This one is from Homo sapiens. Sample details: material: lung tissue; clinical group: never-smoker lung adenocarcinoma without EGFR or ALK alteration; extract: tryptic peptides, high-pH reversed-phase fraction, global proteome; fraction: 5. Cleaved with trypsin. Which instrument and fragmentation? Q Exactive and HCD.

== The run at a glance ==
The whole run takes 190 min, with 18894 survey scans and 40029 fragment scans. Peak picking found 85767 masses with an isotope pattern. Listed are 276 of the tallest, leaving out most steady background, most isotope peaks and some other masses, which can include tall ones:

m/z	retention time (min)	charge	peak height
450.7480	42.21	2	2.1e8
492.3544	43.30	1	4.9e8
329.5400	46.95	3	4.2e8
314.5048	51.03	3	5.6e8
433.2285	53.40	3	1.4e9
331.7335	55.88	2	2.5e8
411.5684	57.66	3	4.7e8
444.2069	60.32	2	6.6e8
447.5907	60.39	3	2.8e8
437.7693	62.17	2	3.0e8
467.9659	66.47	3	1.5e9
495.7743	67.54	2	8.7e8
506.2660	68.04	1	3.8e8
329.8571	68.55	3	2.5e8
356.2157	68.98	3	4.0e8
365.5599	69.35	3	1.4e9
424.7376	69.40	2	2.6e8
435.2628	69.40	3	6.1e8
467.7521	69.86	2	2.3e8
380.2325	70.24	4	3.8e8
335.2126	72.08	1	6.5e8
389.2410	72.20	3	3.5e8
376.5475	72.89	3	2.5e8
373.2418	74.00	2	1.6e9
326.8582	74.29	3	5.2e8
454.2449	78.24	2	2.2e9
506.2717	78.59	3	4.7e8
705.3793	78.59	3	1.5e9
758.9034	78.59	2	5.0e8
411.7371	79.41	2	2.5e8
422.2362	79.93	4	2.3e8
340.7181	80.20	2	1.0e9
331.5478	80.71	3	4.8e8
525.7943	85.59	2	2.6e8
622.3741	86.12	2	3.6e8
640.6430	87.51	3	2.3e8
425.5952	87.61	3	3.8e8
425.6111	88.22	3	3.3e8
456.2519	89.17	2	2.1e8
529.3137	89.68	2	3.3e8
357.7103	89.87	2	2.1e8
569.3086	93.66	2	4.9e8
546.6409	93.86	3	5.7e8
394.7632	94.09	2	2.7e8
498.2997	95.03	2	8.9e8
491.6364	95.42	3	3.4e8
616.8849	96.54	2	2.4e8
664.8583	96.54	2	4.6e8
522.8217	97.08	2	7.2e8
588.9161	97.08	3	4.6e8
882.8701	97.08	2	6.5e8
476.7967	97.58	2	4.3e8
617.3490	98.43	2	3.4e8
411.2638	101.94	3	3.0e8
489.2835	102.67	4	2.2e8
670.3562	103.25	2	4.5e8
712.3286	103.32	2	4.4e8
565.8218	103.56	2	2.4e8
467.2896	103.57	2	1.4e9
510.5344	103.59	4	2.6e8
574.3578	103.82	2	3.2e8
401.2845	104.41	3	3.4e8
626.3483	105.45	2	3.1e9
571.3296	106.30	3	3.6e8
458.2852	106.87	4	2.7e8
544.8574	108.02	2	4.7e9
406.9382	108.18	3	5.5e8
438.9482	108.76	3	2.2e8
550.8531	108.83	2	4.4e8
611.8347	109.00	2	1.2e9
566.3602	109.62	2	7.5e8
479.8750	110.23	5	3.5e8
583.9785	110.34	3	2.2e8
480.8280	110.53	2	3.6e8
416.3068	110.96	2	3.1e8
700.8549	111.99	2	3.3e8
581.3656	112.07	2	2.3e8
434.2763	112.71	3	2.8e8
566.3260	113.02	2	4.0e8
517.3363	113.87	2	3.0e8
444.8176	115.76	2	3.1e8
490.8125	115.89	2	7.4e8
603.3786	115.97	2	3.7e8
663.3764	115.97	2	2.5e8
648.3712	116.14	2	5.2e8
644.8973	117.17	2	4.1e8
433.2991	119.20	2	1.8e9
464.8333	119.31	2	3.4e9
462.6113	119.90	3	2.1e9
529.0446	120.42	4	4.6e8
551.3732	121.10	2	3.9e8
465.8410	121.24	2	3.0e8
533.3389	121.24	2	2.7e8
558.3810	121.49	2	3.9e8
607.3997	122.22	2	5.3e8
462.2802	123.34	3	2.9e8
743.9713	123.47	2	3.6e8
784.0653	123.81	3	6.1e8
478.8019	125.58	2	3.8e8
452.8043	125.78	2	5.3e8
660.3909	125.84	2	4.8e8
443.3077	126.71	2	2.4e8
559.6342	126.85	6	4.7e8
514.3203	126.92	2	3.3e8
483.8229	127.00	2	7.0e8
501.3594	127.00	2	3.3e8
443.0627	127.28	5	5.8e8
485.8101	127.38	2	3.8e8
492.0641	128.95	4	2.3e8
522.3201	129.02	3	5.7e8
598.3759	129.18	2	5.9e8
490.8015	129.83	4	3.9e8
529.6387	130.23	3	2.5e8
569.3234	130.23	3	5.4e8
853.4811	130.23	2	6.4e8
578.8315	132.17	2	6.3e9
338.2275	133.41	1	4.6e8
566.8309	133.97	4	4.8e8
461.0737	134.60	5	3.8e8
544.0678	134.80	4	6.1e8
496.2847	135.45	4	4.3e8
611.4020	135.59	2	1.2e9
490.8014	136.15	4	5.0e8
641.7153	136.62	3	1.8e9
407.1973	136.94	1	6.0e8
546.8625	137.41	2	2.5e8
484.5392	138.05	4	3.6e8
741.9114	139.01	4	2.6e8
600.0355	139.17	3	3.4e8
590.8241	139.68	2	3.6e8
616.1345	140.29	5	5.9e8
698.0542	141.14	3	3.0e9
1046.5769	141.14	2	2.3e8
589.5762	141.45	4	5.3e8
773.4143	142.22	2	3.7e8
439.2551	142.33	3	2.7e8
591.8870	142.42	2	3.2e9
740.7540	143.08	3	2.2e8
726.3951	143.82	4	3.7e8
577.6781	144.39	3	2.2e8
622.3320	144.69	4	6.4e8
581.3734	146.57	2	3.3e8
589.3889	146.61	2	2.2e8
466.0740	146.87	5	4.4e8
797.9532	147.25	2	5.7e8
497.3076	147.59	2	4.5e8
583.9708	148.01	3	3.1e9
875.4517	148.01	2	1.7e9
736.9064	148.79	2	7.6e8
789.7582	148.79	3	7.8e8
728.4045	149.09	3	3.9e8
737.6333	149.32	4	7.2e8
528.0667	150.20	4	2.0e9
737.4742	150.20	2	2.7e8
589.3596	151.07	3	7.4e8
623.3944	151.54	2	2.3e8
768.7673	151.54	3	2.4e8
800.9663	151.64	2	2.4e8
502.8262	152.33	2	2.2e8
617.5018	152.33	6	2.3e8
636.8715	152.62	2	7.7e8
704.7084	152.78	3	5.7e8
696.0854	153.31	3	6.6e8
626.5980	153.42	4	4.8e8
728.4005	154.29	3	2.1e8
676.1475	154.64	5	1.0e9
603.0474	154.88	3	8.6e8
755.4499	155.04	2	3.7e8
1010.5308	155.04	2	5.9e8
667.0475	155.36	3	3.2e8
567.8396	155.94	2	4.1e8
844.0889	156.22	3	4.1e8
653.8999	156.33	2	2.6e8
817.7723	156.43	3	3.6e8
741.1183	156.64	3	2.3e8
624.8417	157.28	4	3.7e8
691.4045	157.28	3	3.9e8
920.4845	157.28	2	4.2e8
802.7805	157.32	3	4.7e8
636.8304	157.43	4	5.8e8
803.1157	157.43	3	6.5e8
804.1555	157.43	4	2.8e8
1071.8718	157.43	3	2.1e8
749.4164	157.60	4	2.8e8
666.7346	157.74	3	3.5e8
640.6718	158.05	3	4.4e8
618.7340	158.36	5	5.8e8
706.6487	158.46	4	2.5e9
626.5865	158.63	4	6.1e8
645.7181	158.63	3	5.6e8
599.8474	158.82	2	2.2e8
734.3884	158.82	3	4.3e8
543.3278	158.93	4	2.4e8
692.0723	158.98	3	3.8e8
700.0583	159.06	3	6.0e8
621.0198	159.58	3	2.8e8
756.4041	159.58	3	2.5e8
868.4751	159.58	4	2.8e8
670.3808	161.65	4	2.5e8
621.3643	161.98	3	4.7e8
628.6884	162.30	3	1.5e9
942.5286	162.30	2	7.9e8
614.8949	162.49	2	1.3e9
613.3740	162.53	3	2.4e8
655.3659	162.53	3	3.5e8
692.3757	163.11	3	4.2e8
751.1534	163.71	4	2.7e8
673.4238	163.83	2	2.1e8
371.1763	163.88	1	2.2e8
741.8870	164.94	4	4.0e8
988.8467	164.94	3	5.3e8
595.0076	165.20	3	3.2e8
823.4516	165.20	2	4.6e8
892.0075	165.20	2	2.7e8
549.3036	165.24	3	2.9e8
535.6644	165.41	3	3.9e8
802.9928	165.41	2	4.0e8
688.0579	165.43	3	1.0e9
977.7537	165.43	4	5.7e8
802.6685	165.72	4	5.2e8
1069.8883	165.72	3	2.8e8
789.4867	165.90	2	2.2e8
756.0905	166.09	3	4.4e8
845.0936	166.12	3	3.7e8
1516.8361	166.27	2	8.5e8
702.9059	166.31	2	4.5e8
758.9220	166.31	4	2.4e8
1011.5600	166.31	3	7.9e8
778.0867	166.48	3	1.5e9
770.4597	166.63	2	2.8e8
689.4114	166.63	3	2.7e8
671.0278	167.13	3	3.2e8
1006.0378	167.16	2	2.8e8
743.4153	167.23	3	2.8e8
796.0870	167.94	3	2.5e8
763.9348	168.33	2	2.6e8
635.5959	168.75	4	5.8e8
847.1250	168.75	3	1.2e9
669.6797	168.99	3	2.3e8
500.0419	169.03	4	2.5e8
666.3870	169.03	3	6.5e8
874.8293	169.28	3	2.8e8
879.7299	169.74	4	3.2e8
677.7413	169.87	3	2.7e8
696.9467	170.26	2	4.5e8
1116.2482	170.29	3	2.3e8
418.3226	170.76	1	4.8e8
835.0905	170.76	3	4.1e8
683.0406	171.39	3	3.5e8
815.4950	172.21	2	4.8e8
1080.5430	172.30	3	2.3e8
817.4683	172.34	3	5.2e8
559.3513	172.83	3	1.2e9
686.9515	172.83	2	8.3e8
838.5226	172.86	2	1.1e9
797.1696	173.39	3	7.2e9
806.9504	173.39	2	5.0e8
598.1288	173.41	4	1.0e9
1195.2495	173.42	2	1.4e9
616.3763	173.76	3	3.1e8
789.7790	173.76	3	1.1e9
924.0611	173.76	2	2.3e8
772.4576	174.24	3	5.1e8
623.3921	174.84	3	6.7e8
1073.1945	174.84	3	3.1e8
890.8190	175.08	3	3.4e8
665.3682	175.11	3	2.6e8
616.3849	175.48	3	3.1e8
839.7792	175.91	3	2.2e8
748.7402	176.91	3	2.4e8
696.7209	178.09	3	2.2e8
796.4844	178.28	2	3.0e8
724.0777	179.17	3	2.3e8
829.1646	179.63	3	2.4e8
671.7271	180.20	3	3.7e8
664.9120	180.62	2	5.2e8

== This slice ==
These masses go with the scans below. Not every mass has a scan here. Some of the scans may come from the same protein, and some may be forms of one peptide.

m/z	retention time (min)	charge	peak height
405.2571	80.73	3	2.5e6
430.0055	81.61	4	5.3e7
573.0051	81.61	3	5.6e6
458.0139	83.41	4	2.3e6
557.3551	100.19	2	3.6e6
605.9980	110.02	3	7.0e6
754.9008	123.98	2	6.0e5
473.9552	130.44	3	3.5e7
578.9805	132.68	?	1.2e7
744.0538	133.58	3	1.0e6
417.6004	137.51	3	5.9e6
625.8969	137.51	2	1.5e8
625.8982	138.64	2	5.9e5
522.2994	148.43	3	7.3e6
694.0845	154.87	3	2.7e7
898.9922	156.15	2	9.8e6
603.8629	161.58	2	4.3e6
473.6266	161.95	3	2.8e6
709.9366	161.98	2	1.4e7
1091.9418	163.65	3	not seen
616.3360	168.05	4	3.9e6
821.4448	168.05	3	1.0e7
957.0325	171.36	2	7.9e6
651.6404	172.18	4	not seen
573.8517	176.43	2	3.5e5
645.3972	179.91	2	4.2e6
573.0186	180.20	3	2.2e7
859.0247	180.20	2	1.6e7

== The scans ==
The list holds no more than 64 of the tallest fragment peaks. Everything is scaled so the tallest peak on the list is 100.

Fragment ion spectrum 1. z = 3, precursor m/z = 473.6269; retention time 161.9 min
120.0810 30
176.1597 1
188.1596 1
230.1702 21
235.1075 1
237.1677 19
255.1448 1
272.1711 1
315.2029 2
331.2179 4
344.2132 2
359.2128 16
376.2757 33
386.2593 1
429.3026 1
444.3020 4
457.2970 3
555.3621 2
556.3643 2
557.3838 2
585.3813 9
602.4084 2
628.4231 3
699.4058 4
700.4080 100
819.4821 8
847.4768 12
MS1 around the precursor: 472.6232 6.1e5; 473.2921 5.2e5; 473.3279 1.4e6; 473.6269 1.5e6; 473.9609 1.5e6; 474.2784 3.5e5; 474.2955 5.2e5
Candidate sequences:
1. (tmt)-ELLDFVPK(tmt)	very strong, 99%
Peaks accounted for: 376.2757 = y1, 237.1677 = y2(2+), 359.2128 = b1, 585.3813 = b3, 700.4080 = b4, 847.4768 = b5, 331.2179 = a1, 444.3020 = a2, 557.3838 = a3, 819.4821 = a5, 120.0810 = imm F, 230.1702 = cleaved tag

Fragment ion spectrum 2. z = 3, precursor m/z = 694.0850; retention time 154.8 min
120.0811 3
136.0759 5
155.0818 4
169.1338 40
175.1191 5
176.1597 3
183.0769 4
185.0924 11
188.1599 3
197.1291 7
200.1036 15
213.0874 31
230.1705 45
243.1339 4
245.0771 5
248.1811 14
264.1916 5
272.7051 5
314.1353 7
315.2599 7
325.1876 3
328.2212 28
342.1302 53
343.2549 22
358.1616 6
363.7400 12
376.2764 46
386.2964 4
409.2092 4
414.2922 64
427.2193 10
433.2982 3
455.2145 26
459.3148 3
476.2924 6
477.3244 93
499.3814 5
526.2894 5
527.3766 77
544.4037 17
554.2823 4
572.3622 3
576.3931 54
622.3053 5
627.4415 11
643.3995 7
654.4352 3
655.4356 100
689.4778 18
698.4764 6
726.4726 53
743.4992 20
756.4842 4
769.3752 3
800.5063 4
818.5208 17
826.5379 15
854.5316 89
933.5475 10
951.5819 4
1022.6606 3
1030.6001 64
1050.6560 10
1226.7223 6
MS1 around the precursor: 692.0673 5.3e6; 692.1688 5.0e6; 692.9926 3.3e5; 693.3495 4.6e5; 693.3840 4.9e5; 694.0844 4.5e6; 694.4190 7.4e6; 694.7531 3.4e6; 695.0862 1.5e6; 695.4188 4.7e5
Candidate sequences:
1. (tmt)-LALQAQPVPDELVTK(tmt)	very strong, 99%
Peaks accounted for: 376.2764 = y1, 477.3244 = y2, 576.3931 = y3, 689.4778 = y4, 818.5208 = y5, 933.5475 = y6, 1030.6001 = y7, 1226.7223 = y9, 343.2549 = b1, 414.2922 = b2, 527.3766 = b3, 655.4356 = b4, 726.4726 = b5, 854.5316 = b6, 951.5819 = b7, 1050.6560 = b8, 459.3148 = y2-18, 800.5063 = y5-18, 315.2599 = a1, 386.2964 = a2, 499.3814 = a3, 627.4415 = a4, 698.4764 = a5, 826.5379 = a6, 1022.6606 = a8, 169.1338 = internal PV-28, 185.0924 = internal PD-28, 197.1291 = internal PV, 200.1036 = internal QA, 213.0874 = internal PD, 243.1339 = internal EL, 245.0771 = internal DE, 325.1876 = internal QPV, 342.1302 = internal PDE, 358.1616 = internal DEL, 409.2092 = internal PVPD, 455.2145 = internal PDEL, 554.2823 = internal PDELV, 230.1705 = cleaved tag

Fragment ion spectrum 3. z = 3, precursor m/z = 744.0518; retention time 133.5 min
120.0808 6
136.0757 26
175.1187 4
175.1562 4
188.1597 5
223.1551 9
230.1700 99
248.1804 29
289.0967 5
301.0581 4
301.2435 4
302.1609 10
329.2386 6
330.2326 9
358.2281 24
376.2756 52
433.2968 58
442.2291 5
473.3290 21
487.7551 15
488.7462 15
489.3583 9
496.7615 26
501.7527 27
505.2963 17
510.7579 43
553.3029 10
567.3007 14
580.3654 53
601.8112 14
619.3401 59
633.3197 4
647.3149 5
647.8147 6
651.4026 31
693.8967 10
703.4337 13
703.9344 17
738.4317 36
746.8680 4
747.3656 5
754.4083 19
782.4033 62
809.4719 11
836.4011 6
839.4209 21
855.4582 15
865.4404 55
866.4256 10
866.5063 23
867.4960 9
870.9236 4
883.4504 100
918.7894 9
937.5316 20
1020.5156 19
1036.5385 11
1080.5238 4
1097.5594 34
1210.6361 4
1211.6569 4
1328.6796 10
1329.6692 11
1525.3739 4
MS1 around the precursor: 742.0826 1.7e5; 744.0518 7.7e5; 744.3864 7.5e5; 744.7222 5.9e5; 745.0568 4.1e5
Candidate sequences:
1. (tmt)-QFNYTHIC(cam)AGASAFGK(tmt)	very strong, 99%
Peaks accounted for: 376.2756 = y1, 433.2968 = y2, 580.3654 = y3, 651.4026 = y4, 738.4317 = y5, 809.4719 = y6, 937.5316 = y8, 1097.5594 = y9, 1210.6361 = y10, 358.2281 = b1, 505.2963 = b2, 619.3401 = b3, 782.4033 = b4, 883.4504 = b5, 1020.5156 = b6, 510.7579 = b6(2+), 567.3007 = b7(2+), 647.3149 = b8(2+), 746.8680 = b11(2+), 865.4404 = b5-18, 866.4256 = b5-17, 501.7527 = b6-18(2+), 330.2326 = a1, 754.4083 = a4, 855.4582 = a5, 289.0967 = internal C(cam)AG, 120.0808 = imm F, 136.0757 = imm Y, 230.1700 = cleaved tag, 647.8147 = b8(2+) 13C, 747.3656 = b11(2+) 13C

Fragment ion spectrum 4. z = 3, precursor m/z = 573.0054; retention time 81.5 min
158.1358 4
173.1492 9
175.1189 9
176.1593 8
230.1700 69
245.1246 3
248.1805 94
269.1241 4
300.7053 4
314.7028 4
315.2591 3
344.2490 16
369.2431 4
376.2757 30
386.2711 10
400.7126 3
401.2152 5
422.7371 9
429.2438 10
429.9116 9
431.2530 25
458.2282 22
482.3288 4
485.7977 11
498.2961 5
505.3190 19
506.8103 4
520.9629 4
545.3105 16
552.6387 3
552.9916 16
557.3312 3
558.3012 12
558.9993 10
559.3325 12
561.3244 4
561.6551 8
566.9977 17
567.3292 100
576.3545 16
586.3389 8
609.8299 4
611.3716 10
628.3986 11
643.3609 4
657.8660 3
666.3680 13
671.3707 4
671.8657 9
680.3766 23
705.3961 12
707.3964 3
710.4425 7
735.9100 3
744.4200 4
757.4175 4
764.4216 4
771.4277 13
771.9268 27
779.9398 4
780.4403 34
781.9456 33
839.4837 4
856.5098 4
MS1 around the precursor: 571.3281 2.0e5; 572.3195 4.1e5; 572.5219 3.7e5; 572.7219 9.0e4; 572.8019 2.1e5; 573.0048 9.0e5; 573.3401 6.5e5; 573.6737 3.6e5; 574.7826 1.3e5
Candidate sequences:
1. (tmt)-RLEVEREAEK(tmt)	very strong, 99%
Peaks accounted for: 376.2757 = y1, 505.3190 = y2, 576.3545 = y3, 705.3961 = y4, 431.2530 = y5(2+), 545.3105 = y7(2+), 609.8299 = y8(2+), 666.3680 = y9(2+), 386.2711 = b1, 628.3986 = b3, 314.7028 = b3(2+), 856.5098 = b5, 506.8103 = b6(2+), 671.3707 = b9(2+), 559.3325 = y3-17, 422.7371 = y5-17(2+), 482.3288 = b2-17, 611.3716 = b3-17, 710.4425 = b4-17, 839.4837 = b5-17, 498.2961 = b6-17(2+), 566.9977 = p-18(3+), 567.3292 = p-17(3+), 230.1700 = cleaved tag

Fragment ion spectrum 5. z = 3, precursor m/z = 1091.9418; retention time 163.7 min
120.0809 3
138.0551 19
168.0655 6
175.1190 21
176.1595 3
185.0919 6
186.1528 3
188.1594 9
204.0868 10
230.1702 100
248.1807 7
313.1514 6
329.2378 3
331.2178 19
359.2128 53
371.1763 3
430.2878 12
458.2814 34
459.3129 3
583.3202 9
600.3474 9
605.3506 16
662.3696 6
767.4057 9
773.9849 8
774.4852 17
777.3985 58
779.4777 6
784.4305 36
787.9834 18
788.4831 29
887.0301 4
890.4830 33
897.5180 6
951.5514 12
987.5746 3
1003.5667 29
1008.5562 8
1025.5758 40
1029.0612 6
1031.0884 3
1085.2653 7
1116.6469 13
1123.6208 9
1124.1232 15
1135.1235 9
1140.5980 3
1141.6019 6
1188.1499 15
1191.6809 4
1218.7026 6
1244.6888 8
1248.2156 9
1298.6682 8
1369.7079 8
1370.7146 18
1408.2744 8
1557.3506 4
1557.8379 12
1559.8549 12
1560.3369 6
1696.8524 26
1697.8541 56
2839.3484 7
Candidate sequences:
1. (tmt)-EVFGDLLLTK(tmt)PTEASADQLPSPSQLR picked at isotope +3	very strong, 99%
Peaks accounted for: 175.1190 = y1, 600.3474 = y5, 784.4305 = y7, 897.5180 = y8, 1025.5758 = y9, 1140.5980 = y10, 1298.6682 = y12, 1369.7079 = y13, 1696.8524 = y16, 359.2128 = b1, 458.2814 = b2, 605.3506 = b3, 662.3696 = b4, 777.3985 = b5, 890.4830 = b6, 1003.5667 = b7, 1116.6469 = b8, 787.9834 = b10(2+), 887.0301 = b12(2+), 951.5514 = b13(2+), 1123.6208 = b17(2+), 583.3202 = y5-17, 767.4057 = y7-17, 1008.5562 = y9-17, 331.2178 = a1, 430.2878 = a2, 1085.2653 = p-17(3+), 185.0919 = internal PS, 313.1514 = internal PSQ, 459.3129 = internal TK(tmt), 120.0809 = imm F, 230.1702 = cleaved tag, 788.4831 = b10(2+) 13C, 1124.1232 = b17(2+) 13C, 1141.6019 = y10 13C, 1370.7146 = y13 13C, 1697.8541 = y16 13C

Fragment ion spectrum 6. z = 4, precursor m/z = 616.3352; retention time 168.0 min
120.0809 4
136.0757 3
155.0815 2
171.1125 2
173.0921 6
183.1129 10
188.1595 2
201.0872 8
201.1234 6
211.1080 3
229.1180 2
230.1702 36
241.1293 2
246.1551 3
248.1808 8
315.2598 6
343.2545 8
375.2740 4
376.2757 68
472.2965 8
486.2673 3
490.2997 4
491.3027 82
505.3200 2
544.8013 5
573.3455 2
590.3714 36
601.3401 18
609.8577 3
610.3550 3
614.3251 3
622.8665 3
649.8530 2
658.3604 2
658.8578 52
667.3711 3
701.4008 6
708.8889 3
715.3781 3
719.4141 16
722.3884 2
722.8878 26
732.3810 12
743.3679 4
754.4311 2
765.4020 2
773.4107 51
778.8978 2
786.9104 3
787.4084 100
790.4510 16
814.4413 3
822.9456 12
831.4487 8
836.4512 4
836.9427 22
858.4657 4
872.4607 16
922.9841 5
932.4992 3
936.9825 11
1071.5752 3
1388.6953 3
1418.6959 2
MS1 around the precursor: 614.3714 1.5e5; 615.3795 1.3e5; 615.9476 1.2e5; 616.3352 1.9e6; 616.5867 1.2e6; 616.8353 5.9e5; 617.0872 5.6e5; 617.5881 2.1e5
Candidate sequences:
1. (tmt)-LEEMVTRLDQEVAEVDK(tmt)	very strong, 99%
Peaks accounted for: 376.2757 = y1, 491.3027 = y2, 246.1551 = y2(2+), 590.3714 = y3, 719.4141 = y4, 790.4510 = y5, 343.2545 = b1, 472.2965 = b2, 601.3401 = b3, 732.3810 = b4, 831.4487 = b5, 932.4992 = b6, 544.8013 = b7(2+), 658.8578 = b9(2+), 722.8878 = b10(2+), 787.4084 = b11(2+), 836.9427 = b12(2+), 872.4607 = b13(2+), 936.9825 = b14(2+), 701.4008 = y4-18, 922.9841 = y14-17(2+), 1071.5752 = b7-17, 649.8530 = b9-18(2+), 778.8978 = b11-17(2+), 315.2598 = a1, 573.3455 = a3, 171.1125 = internal VA, 173.0921 = internal AE-28, 183.1129 = internal VT-18, 201.0872 = internal AE, 201.1234 = internal VT, 229.1180 = internal LD, 486.2673 = internal TRLD, 230.1702 = cleaved tag

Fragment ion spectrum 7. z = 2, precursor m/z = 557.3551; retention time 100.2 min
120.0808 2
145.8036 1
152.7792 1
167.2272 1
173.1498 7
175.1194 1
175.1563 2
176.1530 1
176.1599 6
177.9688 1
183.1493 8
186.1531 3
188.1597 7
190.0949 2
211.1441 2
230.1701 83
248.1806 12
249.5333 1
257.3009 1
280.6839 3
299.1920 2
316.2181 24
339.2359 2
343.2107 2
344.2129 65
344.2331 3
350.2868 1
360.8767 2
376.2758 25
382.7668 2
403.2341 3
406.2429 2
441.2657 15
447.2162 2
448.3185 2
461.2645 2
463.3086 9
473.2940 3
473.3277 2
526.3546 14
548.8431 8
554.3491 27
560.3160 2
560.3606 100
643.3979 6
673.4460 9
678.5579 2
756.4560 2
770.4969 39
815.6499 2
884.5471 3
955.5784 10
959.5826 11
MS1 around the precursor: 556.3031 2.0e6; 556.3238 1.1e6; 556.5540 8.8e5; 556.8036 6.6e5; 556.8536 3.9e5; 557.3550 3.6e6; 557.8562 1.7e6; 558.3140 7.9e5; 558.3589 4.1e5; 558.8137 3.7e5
Candidate sequences: no reliable match

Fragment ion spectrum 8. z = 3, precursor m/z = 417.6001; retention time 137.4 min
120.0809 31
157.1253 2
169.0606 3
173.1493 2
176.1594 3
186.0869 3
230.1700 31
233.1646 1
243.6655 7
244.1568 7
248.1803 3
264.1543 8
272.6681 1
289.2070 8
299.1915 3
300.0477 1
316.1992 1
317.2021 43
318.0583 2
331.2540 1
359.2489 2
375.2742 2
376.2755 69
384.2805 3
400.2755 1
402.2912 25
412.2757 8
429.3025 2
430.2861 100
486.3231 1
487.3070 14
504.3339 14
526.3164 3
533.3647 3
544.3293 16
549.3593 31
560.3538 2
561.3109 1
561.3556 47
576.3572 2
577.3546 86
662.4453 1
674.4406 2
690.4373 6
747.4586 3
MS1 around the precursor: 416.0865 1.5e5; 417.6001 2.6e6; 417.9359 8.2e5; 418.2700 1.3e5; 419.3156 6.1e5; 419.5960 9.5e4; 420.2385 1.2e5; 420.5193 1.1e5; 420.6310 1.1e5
Candidate sequences:
1. (tmt)-SLFLGQK(tmt)	very strong, 99%
Peaks accounted for: 376.2755 = y1, 504.3339 = y2, 561.3556 = y3, 674.4406 = y4, 317.2021 = b1, 430.2861 = b2, 577.3546 = b3, 690.4373 = b4, 747.4586 = b5, 359.2489 = y1-17, 486.3231 = y2-18, 487.3070 = y2-17, 244.1568 = y2-17(2+), 544.3293 = y3-17, 272.6681 = y3-17(2+), 412.2757 = b2-18, 289.2070 = a1, 402.2912 = a2, 549.3593 = a3, 662.4453 = a4, 186.0869 = internal GQ, 120.0809 = imm F, 230.1700 = cleaved tag

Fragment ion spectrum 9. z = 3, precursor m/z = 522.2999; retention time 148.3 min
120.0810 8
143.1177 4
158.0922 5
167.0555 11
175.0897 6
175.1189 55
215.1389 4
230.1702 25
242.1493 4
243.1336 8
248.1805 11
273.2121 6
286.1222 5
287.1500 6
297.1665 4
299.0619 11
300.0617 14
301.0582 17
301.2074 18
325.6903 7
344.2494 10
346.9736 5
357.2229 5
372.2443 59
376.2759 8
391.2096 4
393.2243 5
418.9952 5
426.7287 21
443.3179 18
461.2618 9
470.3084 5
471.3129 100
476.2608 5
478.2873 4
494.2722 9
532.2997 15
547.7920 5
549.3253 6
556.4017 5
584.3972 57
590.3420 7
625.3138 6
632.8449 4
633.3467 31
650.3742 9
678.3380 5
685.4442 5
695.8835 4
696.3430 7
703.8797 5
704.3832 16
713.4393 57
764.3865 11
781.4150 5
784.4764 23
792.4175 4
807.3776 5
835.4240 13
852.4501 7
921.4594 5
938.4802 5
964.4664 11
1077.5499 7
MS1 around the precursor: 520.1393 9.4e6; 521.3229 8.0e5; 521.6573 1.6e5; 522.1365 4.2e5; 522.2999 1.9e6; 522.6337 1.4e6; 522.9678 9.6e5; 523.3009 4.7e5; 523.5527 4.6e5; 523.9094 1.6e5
Candidate sequences:
1. (tmt)-AAVLEAMTAFRR	very strong, 99%
Peaks accounted for: 175.1189 = y1, 478.2873 = y3, 549.3253 = y4, 650.3742 = y5, 325.6903 = y5(2+), 781.4150 = y6, 391.2096 = y6(2+), 852.4501 = y7, 426.7287 = y7(2+), 547.7920 = y9(2+), 632.8449 = y11(2+), 301.2074 = b1, 372.2443 = b2, 471.3129 = b3, 584.3972 = b4, 713.4393 = b5, 784.4764 = b6, 695.8835 = b11(2+), 158.0922 = y1-17, 461.2618 = y3-17, 532.2997 = y4-17, 633.3467 = y5-17, 764.3865 = y6-17, 835.4240 = y7-17, 964.4664 = y8-17, 1077.5499 = y9-17, 273.2121 = a1, 344.2494 = a2, 443.3179 = a3, 556.4017 = a4, 685.4442 = a5, 215.1389 = internal LE-28, 243.1336 = internal LE, 476.2608 = internal TAFR, 120.0810 = imm F, 230.1702 = cleaved tag

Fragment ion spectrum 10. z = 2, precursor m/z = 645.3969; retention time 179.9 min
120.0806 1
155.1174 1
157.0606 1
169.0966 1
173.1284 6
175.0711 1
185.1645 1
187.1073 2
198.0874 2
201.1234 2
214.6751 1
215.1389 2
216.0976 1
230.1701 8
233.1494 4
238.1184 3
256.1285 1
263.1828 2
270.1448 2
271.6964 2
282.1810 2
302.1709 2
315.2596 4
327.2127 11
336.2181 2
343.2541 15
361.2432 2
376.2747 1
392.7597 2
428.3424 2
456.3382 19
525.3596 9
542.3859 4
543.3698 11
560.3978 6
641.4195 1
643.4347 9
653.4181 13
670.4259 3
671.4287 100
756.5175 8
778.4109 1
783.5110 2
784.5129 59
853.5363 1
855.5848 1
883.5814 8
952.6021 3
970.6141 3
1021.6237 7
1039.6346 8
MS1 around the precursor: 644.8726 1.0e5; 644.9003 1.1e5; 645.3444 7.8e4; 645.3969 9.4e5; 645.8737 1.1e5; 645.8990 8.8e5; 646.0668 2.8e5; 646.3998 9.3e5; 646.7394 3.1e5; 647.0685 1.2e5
Candidate sequences:
1. (tmt)-LISQIVSSIT	very strong, 99%
Peaks accounted for: 233.1494 = y2, 343.2541 = b1, 456.3382 = b2, 543.3698 = b3, 671.4287 = b4, 784.5129 = b5, 883.5814 = b6, 970.6141 = b7, 215.1389 = y2-18, 302.1709 = y3-18, 525.3596 = b3-18, 653.4181 = b4-18, 952.6021 = b7-18, 1039.6346 = b8-18, 315.2596 = a1, 428.3424 = a2, 643.4347 = a4, 756.5175 = a5, 855.5848 = a6, 157.0606 = internal SS-18, 169.0966 = internal VS-18, 173.1284 = internal IS-28, 175.0711 = internal SS, 187.1073 = internal VS, 198.0874 = internal SQ-18, 201.1234 = internal IS, 216.0976 = internal SQ, 230.1701 = cleaved tag

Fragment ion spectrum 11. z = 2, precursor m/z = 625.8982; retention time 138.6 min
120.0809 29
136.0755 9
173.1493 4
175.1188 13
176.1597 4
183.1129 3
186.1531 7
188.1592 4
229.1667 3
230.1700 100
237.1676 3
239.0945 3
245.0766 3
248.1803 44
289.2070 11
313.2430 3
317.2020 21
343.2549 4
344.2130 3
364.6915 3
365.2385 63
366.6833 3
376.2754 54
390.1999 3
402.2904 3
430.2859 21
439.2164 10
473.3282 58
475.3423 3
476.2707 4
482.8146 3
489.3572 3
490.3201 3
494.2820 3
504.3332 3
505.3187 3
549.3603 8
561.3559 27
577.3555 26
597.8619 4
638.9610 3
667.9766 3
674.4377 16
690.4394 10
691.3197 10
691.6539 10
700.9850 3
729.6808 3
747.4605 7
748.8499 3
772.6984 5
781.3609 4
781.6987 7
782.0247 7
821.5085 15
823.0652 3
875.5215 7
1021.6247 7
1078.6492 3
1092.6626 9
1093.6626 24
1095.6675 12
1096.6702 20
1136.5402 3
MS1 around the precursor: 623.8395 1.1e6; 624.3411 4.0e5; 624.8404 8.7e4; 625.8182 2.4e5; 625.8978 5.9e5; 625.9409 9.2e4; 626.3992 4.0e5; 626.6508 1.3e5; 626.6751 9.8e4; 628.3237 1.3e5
The same neutral mass as scan 8, in a different charge state. Shared peaks include that scan's b2, b3, b4, b5, y1, y2, y3 and y4.
Candidate sequences:
1. (tmt)-SLFLGQK(tmt)	very strong, 99%
Peaks accounted for: 376.2754 = y1, 504.3332 = y2, 561.3559 = y3, 674.4377 = y4, 821.5085 = y5, 317.2020 = b1, 430.2859 = b2, 577.3555 = b3, 690.4394 = b4, 747.4605 = b5, 875.5215 = b6, 289.2070 = a1, 402.2904 = a2, 549.3603 = a3, 120.0809 = imm F, 230.1700 = cleaved tag

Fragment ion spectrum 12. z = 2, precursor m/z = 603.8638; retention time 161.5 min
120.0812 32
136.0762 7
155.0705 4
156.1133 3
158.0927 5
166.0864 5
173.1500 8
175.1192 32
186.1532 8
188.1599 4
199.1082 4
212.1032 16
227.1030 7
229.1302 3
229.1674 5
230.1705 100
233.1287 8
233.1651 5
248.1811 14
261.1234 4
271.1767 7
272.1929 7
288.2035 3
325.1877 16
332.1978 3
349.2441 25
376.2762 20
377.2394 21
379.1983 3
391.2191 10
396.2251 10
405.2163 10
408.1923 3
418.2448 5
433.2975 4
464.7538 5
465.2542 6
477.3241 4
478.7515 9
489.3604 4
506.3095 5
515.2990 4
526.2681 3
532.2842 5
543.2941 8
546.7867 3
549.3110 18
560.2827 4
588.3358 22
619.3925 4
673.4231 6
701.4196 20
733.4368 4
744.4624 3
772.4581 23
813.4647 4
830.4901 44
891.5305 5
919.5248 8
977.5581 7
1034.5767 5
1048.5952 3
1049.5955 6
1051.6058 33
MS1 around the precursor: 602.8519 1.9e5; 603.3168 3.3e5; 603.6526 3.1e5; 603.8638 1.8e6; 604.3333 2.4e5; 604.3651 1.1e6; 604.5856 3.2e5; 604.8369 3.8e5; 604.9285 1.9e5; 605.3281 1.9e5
Candidate sequences:
1. (tmt)-FPNLAFIR	very strong, 99%
Peaks accounted for: 175.1192 = y1, 288.2035 = y2, 506.3095 = y4, 619.3925 = y5, 733.4368 = y6, 830.4901 = y7, 377.2394 = b1, 588.3358 = b3, 701.4196 = b4, 772.4581 = b5, 919.5248 = b6, 158.0927 = y1-17, 271.1767 = y2-17, 418.2448 = y3-17, 813.4647 = y7-17, 349.2441 = a1, 673.4231 = a4, 744.4624 = a5, 891.5305 = a6, 325.1877 = internal PNL, 332.1978 = internal LAF, 396.2251 = internal PNLA, 543.2941 = internal PNLAF, 120.0812 = imm F, 230.1705 = cleaved tag

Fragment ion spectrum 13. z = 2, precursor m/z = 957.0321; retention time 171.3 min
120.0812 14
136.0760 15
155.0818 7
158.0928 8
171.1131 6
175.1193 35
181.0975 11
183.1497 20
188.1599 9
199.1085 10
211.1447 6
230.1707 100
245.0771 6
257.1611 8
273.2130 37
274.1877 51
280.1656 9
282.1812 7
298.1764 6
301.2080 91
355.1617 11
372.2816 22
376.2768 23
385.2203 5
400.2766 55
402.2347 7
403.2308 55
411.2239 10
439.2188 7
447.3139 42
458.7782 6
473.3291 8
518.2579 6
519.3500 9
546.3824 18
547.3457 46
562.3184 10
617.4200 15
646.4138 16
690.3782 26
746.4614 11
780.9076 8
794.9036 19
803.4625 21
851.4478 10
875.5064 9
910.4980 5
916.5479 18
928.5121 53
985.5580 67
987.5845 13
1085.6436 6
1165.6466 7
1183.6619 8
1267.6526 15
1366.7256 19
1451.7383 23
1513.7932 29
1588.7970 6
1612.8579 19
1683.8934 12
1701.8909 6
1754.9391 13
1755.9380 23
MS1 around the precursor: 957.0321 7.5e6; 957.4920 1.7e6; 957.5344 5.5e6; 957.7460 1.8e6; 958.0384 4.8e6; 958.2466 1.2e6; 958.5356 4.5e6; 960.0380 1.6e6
Candidate sequences:
1. (tmt)-AVFVD(-h2o)LEPTVIDEVR	weak, 60%
2. (tmt)-AVFVDLE(-h2o)PTVIDEVR	very weak, 25%
The fragments leave the site open.
Peaks accounted for, taking the likeliest candidate: 175.1193 = y1, 274.1877 = y2, 403.2308 = y3, 518.2579 = y4, 928.5121 = y8, 1267.6526 = y11, 1366.7256 = y12, 1513.7932 = y13, 1612.8579 = y14, 301.2080 = b1, 400.2766 = b2, 547.3457 = b3, 646.4138 = b4, 985.5580 = b7, 1183.6619 = b9, 158.0928 = y1-17, 257.1611 = y2-17, 385.2203 = y3-18, 910.4980 = y8-18, 1165.6466 = b9-18, 273.2130 = a1, 372.2816 = a2, 519.3500 = a3, 171.1131 = internal PT-28, 181.0975 = internal PT-18, 199.1085 = internal PT, 245.0771 = internal DE, 280.1656 = internal PTV-18, 298.1764 = internal PTV, 439.2188 = internal VD(-h2o)LE, 120.0812 = imm F, 230.1707 = cleaved tag

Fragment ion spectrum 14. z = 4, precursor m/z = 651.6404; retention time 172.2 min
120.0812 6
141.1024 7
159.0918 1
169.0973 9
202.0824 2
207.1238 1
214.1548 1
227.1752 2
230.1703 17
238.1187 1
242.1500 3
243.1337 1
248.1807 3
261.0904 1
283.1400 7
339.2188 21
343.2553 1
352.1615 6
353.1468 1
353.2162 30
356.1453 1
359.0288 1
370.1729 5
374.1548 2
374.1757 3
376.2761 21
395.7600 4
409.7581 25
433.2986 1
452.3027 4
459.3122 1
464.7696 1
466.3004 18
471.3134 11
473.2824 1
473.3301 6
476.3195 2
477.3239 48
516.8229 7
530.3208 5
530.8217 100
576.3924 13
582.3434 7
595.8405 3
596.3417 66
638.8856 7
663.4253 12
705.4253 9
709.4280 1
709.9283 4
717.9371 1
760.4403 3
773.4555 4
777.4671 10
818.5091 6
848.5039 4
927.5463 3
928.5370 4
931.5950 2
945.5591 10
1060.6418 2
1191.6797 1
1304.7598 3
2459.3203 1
Candidate sequences:
1. (tmt)-LQPHLLEMLIQLPANSVTK(tmt)	very strong, 99%
Peaks accounted for: 376.2761 = y1, 477.3239 = y2, 576.3924 = y3, 663.4253 = y4, 777.4671 = y5, 848.5039 = y6, 945.5591 = y7, 473.2824 = y7(2+), 343.2553 = b1, 471.3134 = b2, 705.4253 = b4, 353.2162 = b4(2+), 818.5091 = b5, 409.7581 = b5(2+), 931.5950 = b6, 466.3004 = b6(2+), 1060.6418 = b7, 530.8217 = b7(2+), 1191.6797 = b8, 596.3417 = b8(2+), 1304.7598 = b9, 709.4280 = b10(2+), 773.4555 = b11(2+), 459.3122 = y2-18, 760.4403 = y5-17, 927.5463 = y7-18, 928.5370 = y7-17, 464.7696 = y7-17(2+), 141.1024 = internal PA-28, 169.0973 = internal PA, 202.0824 = internal NS, 214.1548 = internal IQ-28, 227.1752 = internal LL, 242.1500 = internal IQ, 243.1337 = internal LE, 261.0904 = internal EM, 283.1400 = internal PAN, 370.1729 = internal PANS, 374.1757 = internal LEM, 230.1703 = cleaved tag

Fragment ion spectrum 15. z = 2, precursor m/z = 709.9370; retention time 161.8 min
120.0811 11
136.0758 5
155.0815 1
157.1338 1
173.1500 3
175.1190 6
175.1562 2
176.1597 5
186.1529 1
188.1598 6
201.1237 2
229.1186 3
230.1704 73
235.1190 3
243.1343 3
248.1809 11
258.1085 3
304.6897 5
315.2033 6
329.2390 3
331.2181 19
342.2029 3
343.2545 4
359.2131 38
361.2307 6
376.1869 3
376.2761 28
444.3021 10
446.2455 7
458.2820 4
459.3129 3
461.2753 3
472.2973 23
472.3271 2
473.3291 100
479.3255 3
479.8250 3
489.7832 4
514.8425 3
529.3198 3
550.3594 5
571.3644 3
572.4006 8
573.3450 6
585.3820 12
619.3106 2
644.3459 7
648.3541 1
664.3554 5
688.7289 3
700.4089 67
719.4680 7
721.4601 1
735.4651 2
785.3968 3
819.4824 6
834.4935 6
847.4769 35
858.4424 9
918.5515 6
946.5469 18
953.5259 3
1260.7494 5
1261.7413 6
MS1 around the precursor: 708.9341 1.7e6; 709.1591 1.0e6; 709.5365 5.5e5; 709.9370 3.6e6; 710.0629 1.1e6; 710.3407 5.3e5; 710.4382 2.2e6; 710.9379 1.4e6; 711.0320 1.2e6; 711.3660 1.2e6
The same neutral mass as scan 1, in a different charge state and at about the same time. Recurring here: that scan's b1, b3, b4, b5 and y1.
Candidate sequences:
1. (tmt)-ELLDFVPK(tmt)	very strong, 99%
Peaks accounted for: 376.2761 = y1, 473.3291 = y2, 572.4006 = y3, 719.4680 = y4, 834.4935 = y5, 359.2131 = b1, 472.2973 = b2, 585.3820 = b3, 700.4089 = b4, 847.4769 = b5, 946.5469 = b6, 331.2181 = a1, 444.3021 = a2, 819.4824 = a5, 918.5515 = a6, 201.1237 = internal LD-28, 229.1186 = internal LD, 342.2029 = internal LLD, 376.1869 = internal LDF, 120.0811 = imm F, 230.1704 = cleaved tag

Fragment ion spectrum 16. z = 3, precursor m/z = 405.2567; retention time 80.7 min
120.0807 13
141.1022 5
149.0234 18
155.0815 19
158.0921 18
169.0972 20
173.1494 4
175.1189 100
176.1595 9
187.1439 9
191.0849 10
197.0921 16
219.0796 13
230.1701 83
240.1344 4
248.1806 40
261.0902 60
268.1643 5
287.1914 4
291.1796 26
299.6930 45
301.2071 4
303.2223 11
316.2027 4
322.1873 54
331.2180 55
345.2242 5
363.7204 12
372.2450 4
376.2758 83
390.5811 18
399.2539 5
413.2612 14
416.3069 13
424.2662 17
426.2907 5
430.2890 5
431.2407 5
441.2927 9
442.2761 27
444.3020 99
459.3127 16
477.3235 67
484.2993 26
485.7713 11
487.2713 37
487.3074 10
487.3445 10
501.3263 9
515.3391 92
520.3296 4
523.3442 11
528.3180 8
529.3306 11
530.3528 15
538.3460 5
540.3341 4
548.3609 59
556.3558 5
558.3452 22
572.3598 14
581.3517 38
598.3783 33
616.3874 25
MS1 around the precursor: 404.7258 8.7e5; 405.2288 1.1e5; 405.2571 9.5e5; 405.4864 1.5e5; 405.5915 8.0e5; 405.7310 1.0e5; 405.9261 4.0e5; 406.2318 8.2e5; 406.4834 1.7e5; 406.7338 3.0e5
Candidate sequences:
1. (tmt)-TLATPAVRR	very strong, 99%
Peaks accounted for: 175.1189 = y1, 430.2890 = y3, 501.3263 = y4, 598.3783 = y5, 299.6930 = y5(2+), 442.2761 = y8(2+), 331.2180 = b1, 444.3020 = b2, 515.3391 = b3, 616.3874 = b4, 520.3296 = b8(2+), 158.0921 = y1-17, 413.2612 = y3-17, 484.2993 = y4-17, 581.3517 = y5-17, 291.1796 = y5-17(2+), 426.2907 = b2-18, 303.2223 = a1, 416.3069 = a2, 487.3445 = a3, 399.2539 = p-18(3+), 141.1022 = internal PA-28, 169.0972 = internal PA, 268.1643 = internal PAV, 424.2662 = internal PAVR, 230.1701 = cleaved tag

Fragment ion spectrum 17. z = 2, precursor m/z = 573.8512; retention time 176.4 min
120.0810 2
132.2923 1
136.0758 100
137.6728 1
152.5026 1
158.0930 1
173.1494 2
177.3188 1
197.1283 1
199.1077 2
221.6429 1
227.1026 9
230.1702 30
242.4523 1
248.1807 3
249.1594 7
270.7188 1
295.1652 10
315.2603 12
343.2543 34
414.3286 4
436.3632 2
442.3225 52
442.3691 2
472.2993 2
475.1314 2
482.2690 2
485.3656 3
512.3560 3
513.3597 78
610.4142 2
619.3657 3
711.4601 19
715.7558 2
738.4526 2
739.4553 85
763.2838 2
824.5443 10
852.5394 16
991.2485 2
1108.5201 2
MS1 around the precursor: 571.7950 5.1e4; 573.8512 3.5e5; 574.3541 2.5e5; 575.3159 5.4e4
Candidate sequences:
1. (tmt)-IVAPELYI	very strong, 98%
Peaks accounted for: 295.1652 = y2, 343.2543 = b1, 442.3225 = b2, 513.3597 = b3, 610.4142 = b4, 739.4553 = b5, 852.5394 = b6, 315.2603 = a1, 414.3286 = a2, 485.3656 = a3, 711.4601 = a5, 824.5443 = a6, 199.1077 = internal PE-28, 227.1026 = internal PE, 136.0758 = imm Y, 230.1702 = cleaved tag

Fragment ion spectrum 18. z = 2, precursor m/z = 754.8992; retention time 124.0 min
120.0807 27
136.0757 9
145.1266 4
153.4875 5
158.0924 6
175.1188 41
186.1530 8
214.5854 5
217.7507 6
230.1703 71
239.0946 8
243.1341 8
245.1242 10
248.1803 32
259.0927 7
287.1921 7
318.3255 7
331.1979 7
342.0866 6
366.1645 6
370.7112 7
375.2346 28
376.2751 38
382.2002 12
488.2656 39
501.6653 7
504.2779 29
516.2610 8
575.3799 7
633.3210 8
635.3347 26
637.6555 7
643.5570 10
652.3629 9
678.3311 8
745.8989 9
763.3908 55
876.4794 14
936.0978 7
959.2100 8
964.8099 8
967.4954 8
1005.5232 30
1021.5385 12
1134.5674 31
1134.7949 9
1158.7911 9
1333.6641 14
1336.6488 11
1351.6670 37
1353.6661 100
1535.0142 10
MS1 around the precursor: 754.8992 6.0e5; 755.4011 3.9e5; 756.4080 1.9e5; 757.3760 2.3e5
Candidate sequences:
1. (tmt)-GSNFQLEEISR	very strong, 99%
Peaks accounted for: 175.1188 = y1, 375.2346 = y3, 504.2779 = y4, 633.3210 = y5, 1021.5385 = y8, 287.1921 = b1, 488.2656 = b3, 635.3347 = b4, 763.3908 = b5, 876.4794 = b6, 1005.5232 = b7, 1134.5674 = b8, 158.0924 = y1-17, 245.1242 = y2-17, 745.8989 = p-18(2+), 243.1341 = internal LE, 259.0927 = internal EE, 120.0807 = imm F, 230.1703 = cleaved tag

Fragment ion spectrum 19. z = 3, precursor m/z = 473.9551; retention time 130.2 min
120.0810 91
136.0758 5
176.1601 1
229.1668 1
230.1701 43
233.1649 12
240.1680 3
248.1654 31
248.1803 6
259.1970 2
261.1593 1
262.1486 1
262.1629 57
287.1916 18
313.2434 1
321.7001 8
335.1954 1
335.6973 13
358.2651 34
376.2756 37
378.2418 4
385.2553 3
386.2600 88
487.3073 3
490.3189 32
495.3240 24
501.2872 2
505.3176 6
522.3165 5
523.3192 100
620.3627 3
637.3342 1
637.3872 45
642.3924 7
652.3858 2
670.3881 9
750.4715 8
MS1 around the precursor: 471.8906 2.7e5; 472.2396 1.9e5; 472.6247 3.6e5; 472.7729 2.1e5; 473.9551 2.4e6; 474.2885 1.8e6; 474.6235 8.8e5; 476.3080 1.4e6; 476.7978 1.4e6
Candidate sequences:
1. (tmt)-GVHFIFNK(tmt)	very strong, 99%
Peaks accounted for: 376.2756 = y1, 490.3189 = y2, 637.3872 = y3, 750.4715 = y4, 287.1916 = b1, 386.2600 = b2, 523.3192 = b3, 262.1629 = b3(2+), 670.3881 = b4, 335.6973 = b4(2+), 620.3627 = y3-17, 259.1970 = a1, 358.2651 = a2, 495.3240 = a3, 642.3924 = a4, 233.1649 = internal FI-28, 261.1593 = internal FI, 120.0810 = imm F, 230.1701 = cleaved tag

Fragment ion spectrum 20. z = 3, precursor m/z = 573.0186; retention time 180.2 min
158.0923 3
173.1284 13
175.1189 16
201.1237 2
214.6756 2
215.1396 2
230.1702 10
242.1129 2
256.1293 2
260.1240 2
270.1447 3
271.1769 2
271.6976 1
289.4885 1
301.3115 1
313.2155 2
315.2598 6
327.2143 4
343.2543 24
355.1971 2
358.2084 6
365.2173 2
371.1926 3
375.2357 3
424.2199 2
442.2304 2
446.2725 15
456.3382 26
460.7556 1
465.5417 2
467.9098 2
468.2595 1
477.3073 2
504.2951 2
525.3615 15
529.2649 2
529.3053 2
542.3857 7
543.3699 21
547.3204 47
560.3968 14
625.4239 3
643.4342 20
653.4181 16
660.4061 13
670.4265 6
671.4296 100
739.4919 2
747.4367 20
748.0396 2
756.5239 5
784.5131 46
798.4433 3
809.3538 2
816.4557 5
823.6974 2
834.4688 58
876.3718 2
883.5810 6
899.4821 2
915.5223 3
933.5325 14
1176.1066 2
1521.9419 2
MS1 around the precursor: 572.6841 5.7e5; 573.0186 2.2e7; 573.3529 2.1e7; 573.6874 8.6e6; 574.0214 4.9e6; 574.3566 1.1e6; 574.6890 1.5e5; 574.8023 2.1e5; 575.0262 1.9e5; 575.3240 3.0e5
Against scan 10, the neutral mass is about 427.25 Da heavier. Shared peaks include that scan's b1, b2, b3, b4, b5 and b6. Shifted by that mass: scan 10's y2 to 660.4061 (y6 here).
Candidate sequences:
1. (tmt)-LISQIVSSITASLR	very strong, 99%
Peaks accounted for: 175.1189 = y1, 375.2357 = y3, 446.2725 = y4, 547.3204 = y5, 660.4061 = y6, 747.4367 = y7, 834.4688 = y8, 933.5325 = y9, 343.2543 = b1, 456.3382 = b2, 543.3699 = b3, 671.4296 = b4, 784.5131 = b5, 883.5810 = b6, 158.0923 = y1-17, 271.1769 = y2-17, 358.2084 = y3-17, 529.3053 = y5-18, 365.2173 = y7-18(2+), 816.4557 = y8-18, 915.5223 = y9-18, 525.3615 = b3-18, 653.4181 = b4-18, 315.2598 = a1, 643.4342 = a4, 173.1284 = internal IS-28, 201.1237 = internal IS, 215.1396 = internal IT, 242.1129 = internal TAS-18, 260.1240 = internal TAS, 230.1702 = cleaved tag

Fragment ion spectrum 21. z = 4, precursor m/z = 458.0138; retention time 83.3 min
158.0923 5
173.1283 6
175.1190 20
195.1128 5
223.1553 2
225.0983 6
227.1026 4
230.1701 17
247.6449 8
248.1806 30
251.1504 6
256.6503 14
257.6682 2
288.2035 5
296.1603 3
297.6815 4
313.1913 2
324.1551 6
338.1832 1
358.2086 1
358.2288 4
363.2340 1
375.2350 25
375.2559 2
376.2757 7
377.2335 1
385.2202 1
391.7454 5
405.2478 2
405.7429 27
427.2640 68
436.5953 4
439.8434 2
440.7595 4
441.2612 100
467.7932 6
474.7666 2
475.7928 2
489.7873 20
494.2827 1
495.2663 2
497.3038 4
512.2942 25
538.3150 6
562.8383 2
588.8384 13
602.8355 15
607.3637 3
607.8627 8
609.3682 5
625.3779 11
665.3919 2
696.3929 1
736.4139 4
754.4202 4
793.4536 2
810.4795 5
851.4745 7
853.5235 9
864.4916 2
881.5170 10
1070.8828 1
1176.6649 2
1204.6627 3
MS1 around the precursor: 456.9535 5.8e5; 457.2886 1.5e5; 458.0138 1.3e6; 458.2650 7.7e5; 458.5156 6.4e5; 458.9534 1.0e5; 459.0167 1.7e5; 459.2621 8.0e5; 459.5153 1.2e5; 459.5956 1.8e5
Candidate sequences:
1. (tmt)-QRPAAGAPPELHSLR	very strong, 99%
Peaks accounted for: 175.1190 = y1, 288.2035 = y2, 375.2350 = y3, 512.2942 = y4, 256.6503 = y4(2+), 625.3779 = y5, 313.1913 = y5(2+), 754.4202 = y6, 851.4745 = y7, 474.7666 = y8(2+), 736.4139 = y14(2+), 358.2288 = b1, 257.6682 = b2(2+), 377.2335 = b5(2+), 810.4795 = b6, 405.7429 = b6(2+), 881.5170 = b7, 441.2612 = b7(2+), 489.7873 = b8(2+), 538.3150 = b9(2+), 1204.6627 = b10, 602.8355 = b10(2+), 158.0923 = y1-17, 358.2086 = y3-17, 494.2827 = y4-18, 495.2663 = y4-17, 247.6449 = y4-18(2+), 607.3637 = y5-18, 497.3038 = b2-17, 297.6815 = b3-17(2+), 665.3919 = b4-17, 793.4536 = b6-17, 864.4916 = b7-17, 853.5235 = a7, 1176.6649 = a10, 195.1128 = internal PP, 223.1553 = internal LH-28, 225.0983 = internal HS, 227.1026 = internal PE, 251.1504 = internal LH, 324.1551 = internal PPE, 338.1832 = internal LHS, 230.1701 = cleaved tag

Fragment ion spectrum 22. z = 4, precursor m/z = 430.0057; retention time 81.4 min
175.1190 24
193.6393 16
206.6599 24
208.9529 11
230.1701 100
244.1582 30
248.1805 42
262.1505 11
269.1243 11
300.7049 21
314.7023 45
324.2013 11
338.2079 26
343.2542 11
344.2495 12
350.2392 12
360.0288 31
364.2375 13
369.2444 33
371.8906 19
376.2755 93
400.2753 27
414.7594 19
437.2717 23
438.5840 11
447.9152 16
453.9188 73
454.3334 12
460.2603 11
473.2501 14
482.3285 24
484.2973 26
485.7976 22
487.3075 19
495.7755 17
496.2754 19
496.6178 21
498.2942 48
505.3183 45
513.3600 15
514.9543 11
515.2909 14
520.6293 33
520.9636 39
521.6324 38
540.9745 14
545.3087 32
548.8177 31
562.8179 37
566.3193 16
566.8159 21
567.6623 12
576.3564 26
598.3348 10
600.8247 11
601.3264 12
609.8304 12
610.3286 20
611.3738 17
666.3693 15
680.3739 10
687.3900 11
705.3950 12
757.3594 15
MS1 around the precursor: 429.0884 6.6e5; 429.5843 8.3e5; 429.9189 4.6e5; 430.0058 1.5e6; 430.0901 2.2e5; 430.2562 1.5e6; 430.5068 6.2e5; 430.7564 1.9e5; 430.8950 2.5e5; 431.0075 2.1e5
Same neutral mass as scan 4, in a different charge state and at about the same time. The peaks in common include scan 4's b3(2+), y1, y2, y3, y4, y7(2+), y8(2+) and y9(2+).
Candidate sequences:
1. (tmt)-RLEVEREAEK(tmt)	very strong, 99%
Peaks accounted for: 376.2755 = y1, 505.3183 = y2, 576.3564 = y3, 705.3950 = y4, 495.7755 = y6(2+), 545.3087 = y7(2+), 609.8304 = y8(2+), 666.3693 = y9(2+), 193.6393 = b1(2+), 314.7023 = b3(2+), 364.2375 = b4(2+), 338.2079 = b6(3+), 447.9152 = b9(3+), 487.3075 = y2-18, 244.1582 = y2-18(2+), 687.3900 = y4-18, 600.8247 = y8-18(2+), 482.3285 = b2-17, 611.3738 = b3-17, 498.2942 = b6-17(2+), 562.8179 = b7-17(2+), 598.3348 = b8-17(2+), 230.1701 = cleaved tag, 496.2754 = y6(2+) 13C, 601.3264 = y8-18(2+) 13C

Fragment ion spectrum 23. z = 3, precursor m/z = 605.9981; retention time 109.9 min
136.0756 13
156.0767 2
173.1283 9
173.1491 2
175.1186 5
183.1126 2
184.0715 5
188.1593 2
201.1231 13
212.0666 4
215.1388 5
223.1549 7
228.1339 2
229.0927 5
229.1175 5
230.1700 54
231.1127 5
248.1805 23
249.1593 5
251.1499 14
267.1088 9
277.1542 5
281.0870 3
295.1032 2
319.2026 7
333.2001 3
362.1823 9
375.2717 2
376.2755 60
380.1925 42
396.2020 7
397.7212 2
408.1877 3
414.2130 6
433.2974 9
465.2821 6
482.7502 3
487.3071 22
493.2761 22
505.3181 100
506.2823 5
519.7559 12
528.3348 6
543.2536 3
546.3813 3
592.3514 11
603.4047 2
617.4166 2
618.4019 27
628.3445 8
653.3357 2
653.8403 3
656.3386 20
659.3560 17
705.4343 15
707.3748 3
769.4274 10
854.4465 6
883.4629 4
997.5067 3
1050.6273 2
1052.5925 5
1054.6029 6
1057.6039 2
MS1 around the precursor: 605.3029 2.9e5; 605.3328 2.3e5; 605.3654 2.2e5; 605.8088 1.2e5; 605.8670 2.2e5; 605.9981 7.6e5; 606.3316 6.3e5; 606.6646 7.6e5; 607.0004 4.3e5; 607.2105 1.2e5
Candidate sequences:
1. LEHLYLNNNSIEK(tmt)	very strong, 99%
Peaks accounted for: 376.2755 = y1, 505.3181 = y2, 618.4019 = y3, 705.4343 = y4, 380.1925 = b3, 493.2761 = b4, 656.3386 = b5, 769.4274 = b6, 883.4629 = b7, 997.5067 = b8, 487.3071 = y2-18, 653.8403 = y9-17(2+), 362.1823 = b3-18, 215.1388 = a2, 465.2821 = a4, 628.3445 = a5, 173.1283 = internal SI-28, 183.1126 = internal SI-18, 201.1231 = internal SI, 223.1549 = internal HL-28, 228.1339 = internal LN, 229.0927 = internal NN, 249.1593 = internal LY-28, 251.1499 = internal HL, 267.1088 = internal EH, 277.1542 = internal LY, 414.2130 = internal HLY, 543.2536 = internal EHLY, 136.0756 = imm Y, 230.1700 = cleaved tag

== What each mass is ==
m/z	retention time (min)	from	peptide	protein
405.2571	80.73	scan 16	(tmt)-TLATPAVRR	DBT
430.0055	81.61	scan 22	(tmt)-RLEVEREAEK(tmt)	LRRC59
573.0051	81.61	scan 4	(tmt)-RLEVEREAEK(tmt)	LRRC59
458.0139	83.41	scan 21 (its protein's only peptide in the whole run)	(tmt)-QRPAAGAPPELHSLR	HOOK2 (rests on one peptide)
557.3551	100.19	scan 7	unassigned	-
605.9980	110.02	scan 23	LEHLYLNNNSIEK(tmt)	PRELP
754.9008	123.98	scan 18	(tmt)-GSNFQLEEISR	AHSG
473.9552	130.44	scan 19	(tmt)-GVHFIFNK(tmt)	CYBB
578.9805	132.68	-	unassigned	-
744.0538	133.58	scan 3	(tmt)-QFNYTHIC(cam)AGASAFGK(tmt)	ETFA
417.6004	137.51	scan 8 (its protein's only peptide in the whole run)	(tmt)-SLFLGQK(tmt)	MACROH2A1 (rests on one peptide)
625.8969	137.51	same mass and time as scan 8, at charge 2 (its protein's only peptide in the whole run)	(tmt)-SLFLGQK(tmt)	MACROH2A1 (rests on one peptide)
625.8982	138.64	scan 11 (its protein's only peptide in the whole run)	(tmt)-SLFLGQK(tmt)	MACROH2A1 (rests on one peptide)
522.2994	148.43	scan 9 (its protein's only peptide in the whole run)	(tmt)-AAVLEAMTAFRR	ALAD (rests on one peptide)
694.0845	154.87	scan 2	(tmt)-LALQAQPVPDELVTK(tmt)	ANK1
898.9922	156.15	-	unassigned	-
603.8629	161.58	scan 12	(tmt)-FPNLAFIR	PRELP
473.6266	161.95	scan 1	(tmt)-ELLDFVPK(tmt)	ANK1
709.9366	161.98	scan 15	(tmt)-ELLDFVPK(tmt)	ANK1
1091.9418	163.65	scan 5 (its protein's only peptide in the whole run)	(tmt)-EVFGDLLLTK(tmt)PTEASADQLPSPSQLR picked at isotope +3	PLCG2 (rests on one peptide)
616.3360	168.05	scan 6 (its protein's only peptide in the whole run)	(tmt)-LEEMVTRLDQEVAEVDK(tmt)	TSG101 (rests on one peptide)
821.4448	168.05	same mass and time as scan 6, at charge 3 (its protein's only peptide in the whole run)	(tmt)-LEEMVTRLDQEVAEVDK(tmt)	TSG101 (rests on one peptide)
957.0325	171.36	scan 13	(tmt)-AVFVD(-h2o)LEPTVIDEVR (site uncertain)	TUBA1B (or a close relative)
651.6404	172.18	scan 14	(tmt)-LQPHLLEMLIQLPANSVTK(tmt)	PIGT
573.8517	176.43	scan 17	(tmt)-IVAPELYI	ETFA
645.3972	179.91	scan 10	(tmt)-LISQIVSSIT	TUBA1B (or a close relative)
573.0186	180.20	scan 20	(tmt)-LISQIVSSITASLR	TUBA1B (or a close relative)
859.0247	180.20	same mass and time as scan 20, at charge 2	(tmt)-LISQIVSSITASLR	TUBA1B (or a close relative)

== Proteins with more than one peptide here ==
- Scans 1, 2 and 15: 2 peptides of Ankyrin-1 (ANK1, P16157). These scans cover residues 842-849 and 1106-1120 of its 1881 residues.
- Scans 3 and 17: 2 peptides of Electron transfer flavoprotein subunit alpha, mitochondrial (ETFA, P13804). These scans cover residues 102-117 and 269-276 of its 333 residues.
- Scans 10, 13 and 20: 3 peptides of Tubulin alpha-1B chain (TUBA1B, P68363). These scans cover residues 65-79 and 230-243 of its 451 residues. Each could also come from a close relative.
- Scans 12 and 23: 2 peptides of Prolargin (PRELP, P51888). These scans cover residues 265-272 and 313-325 of its 382 residues.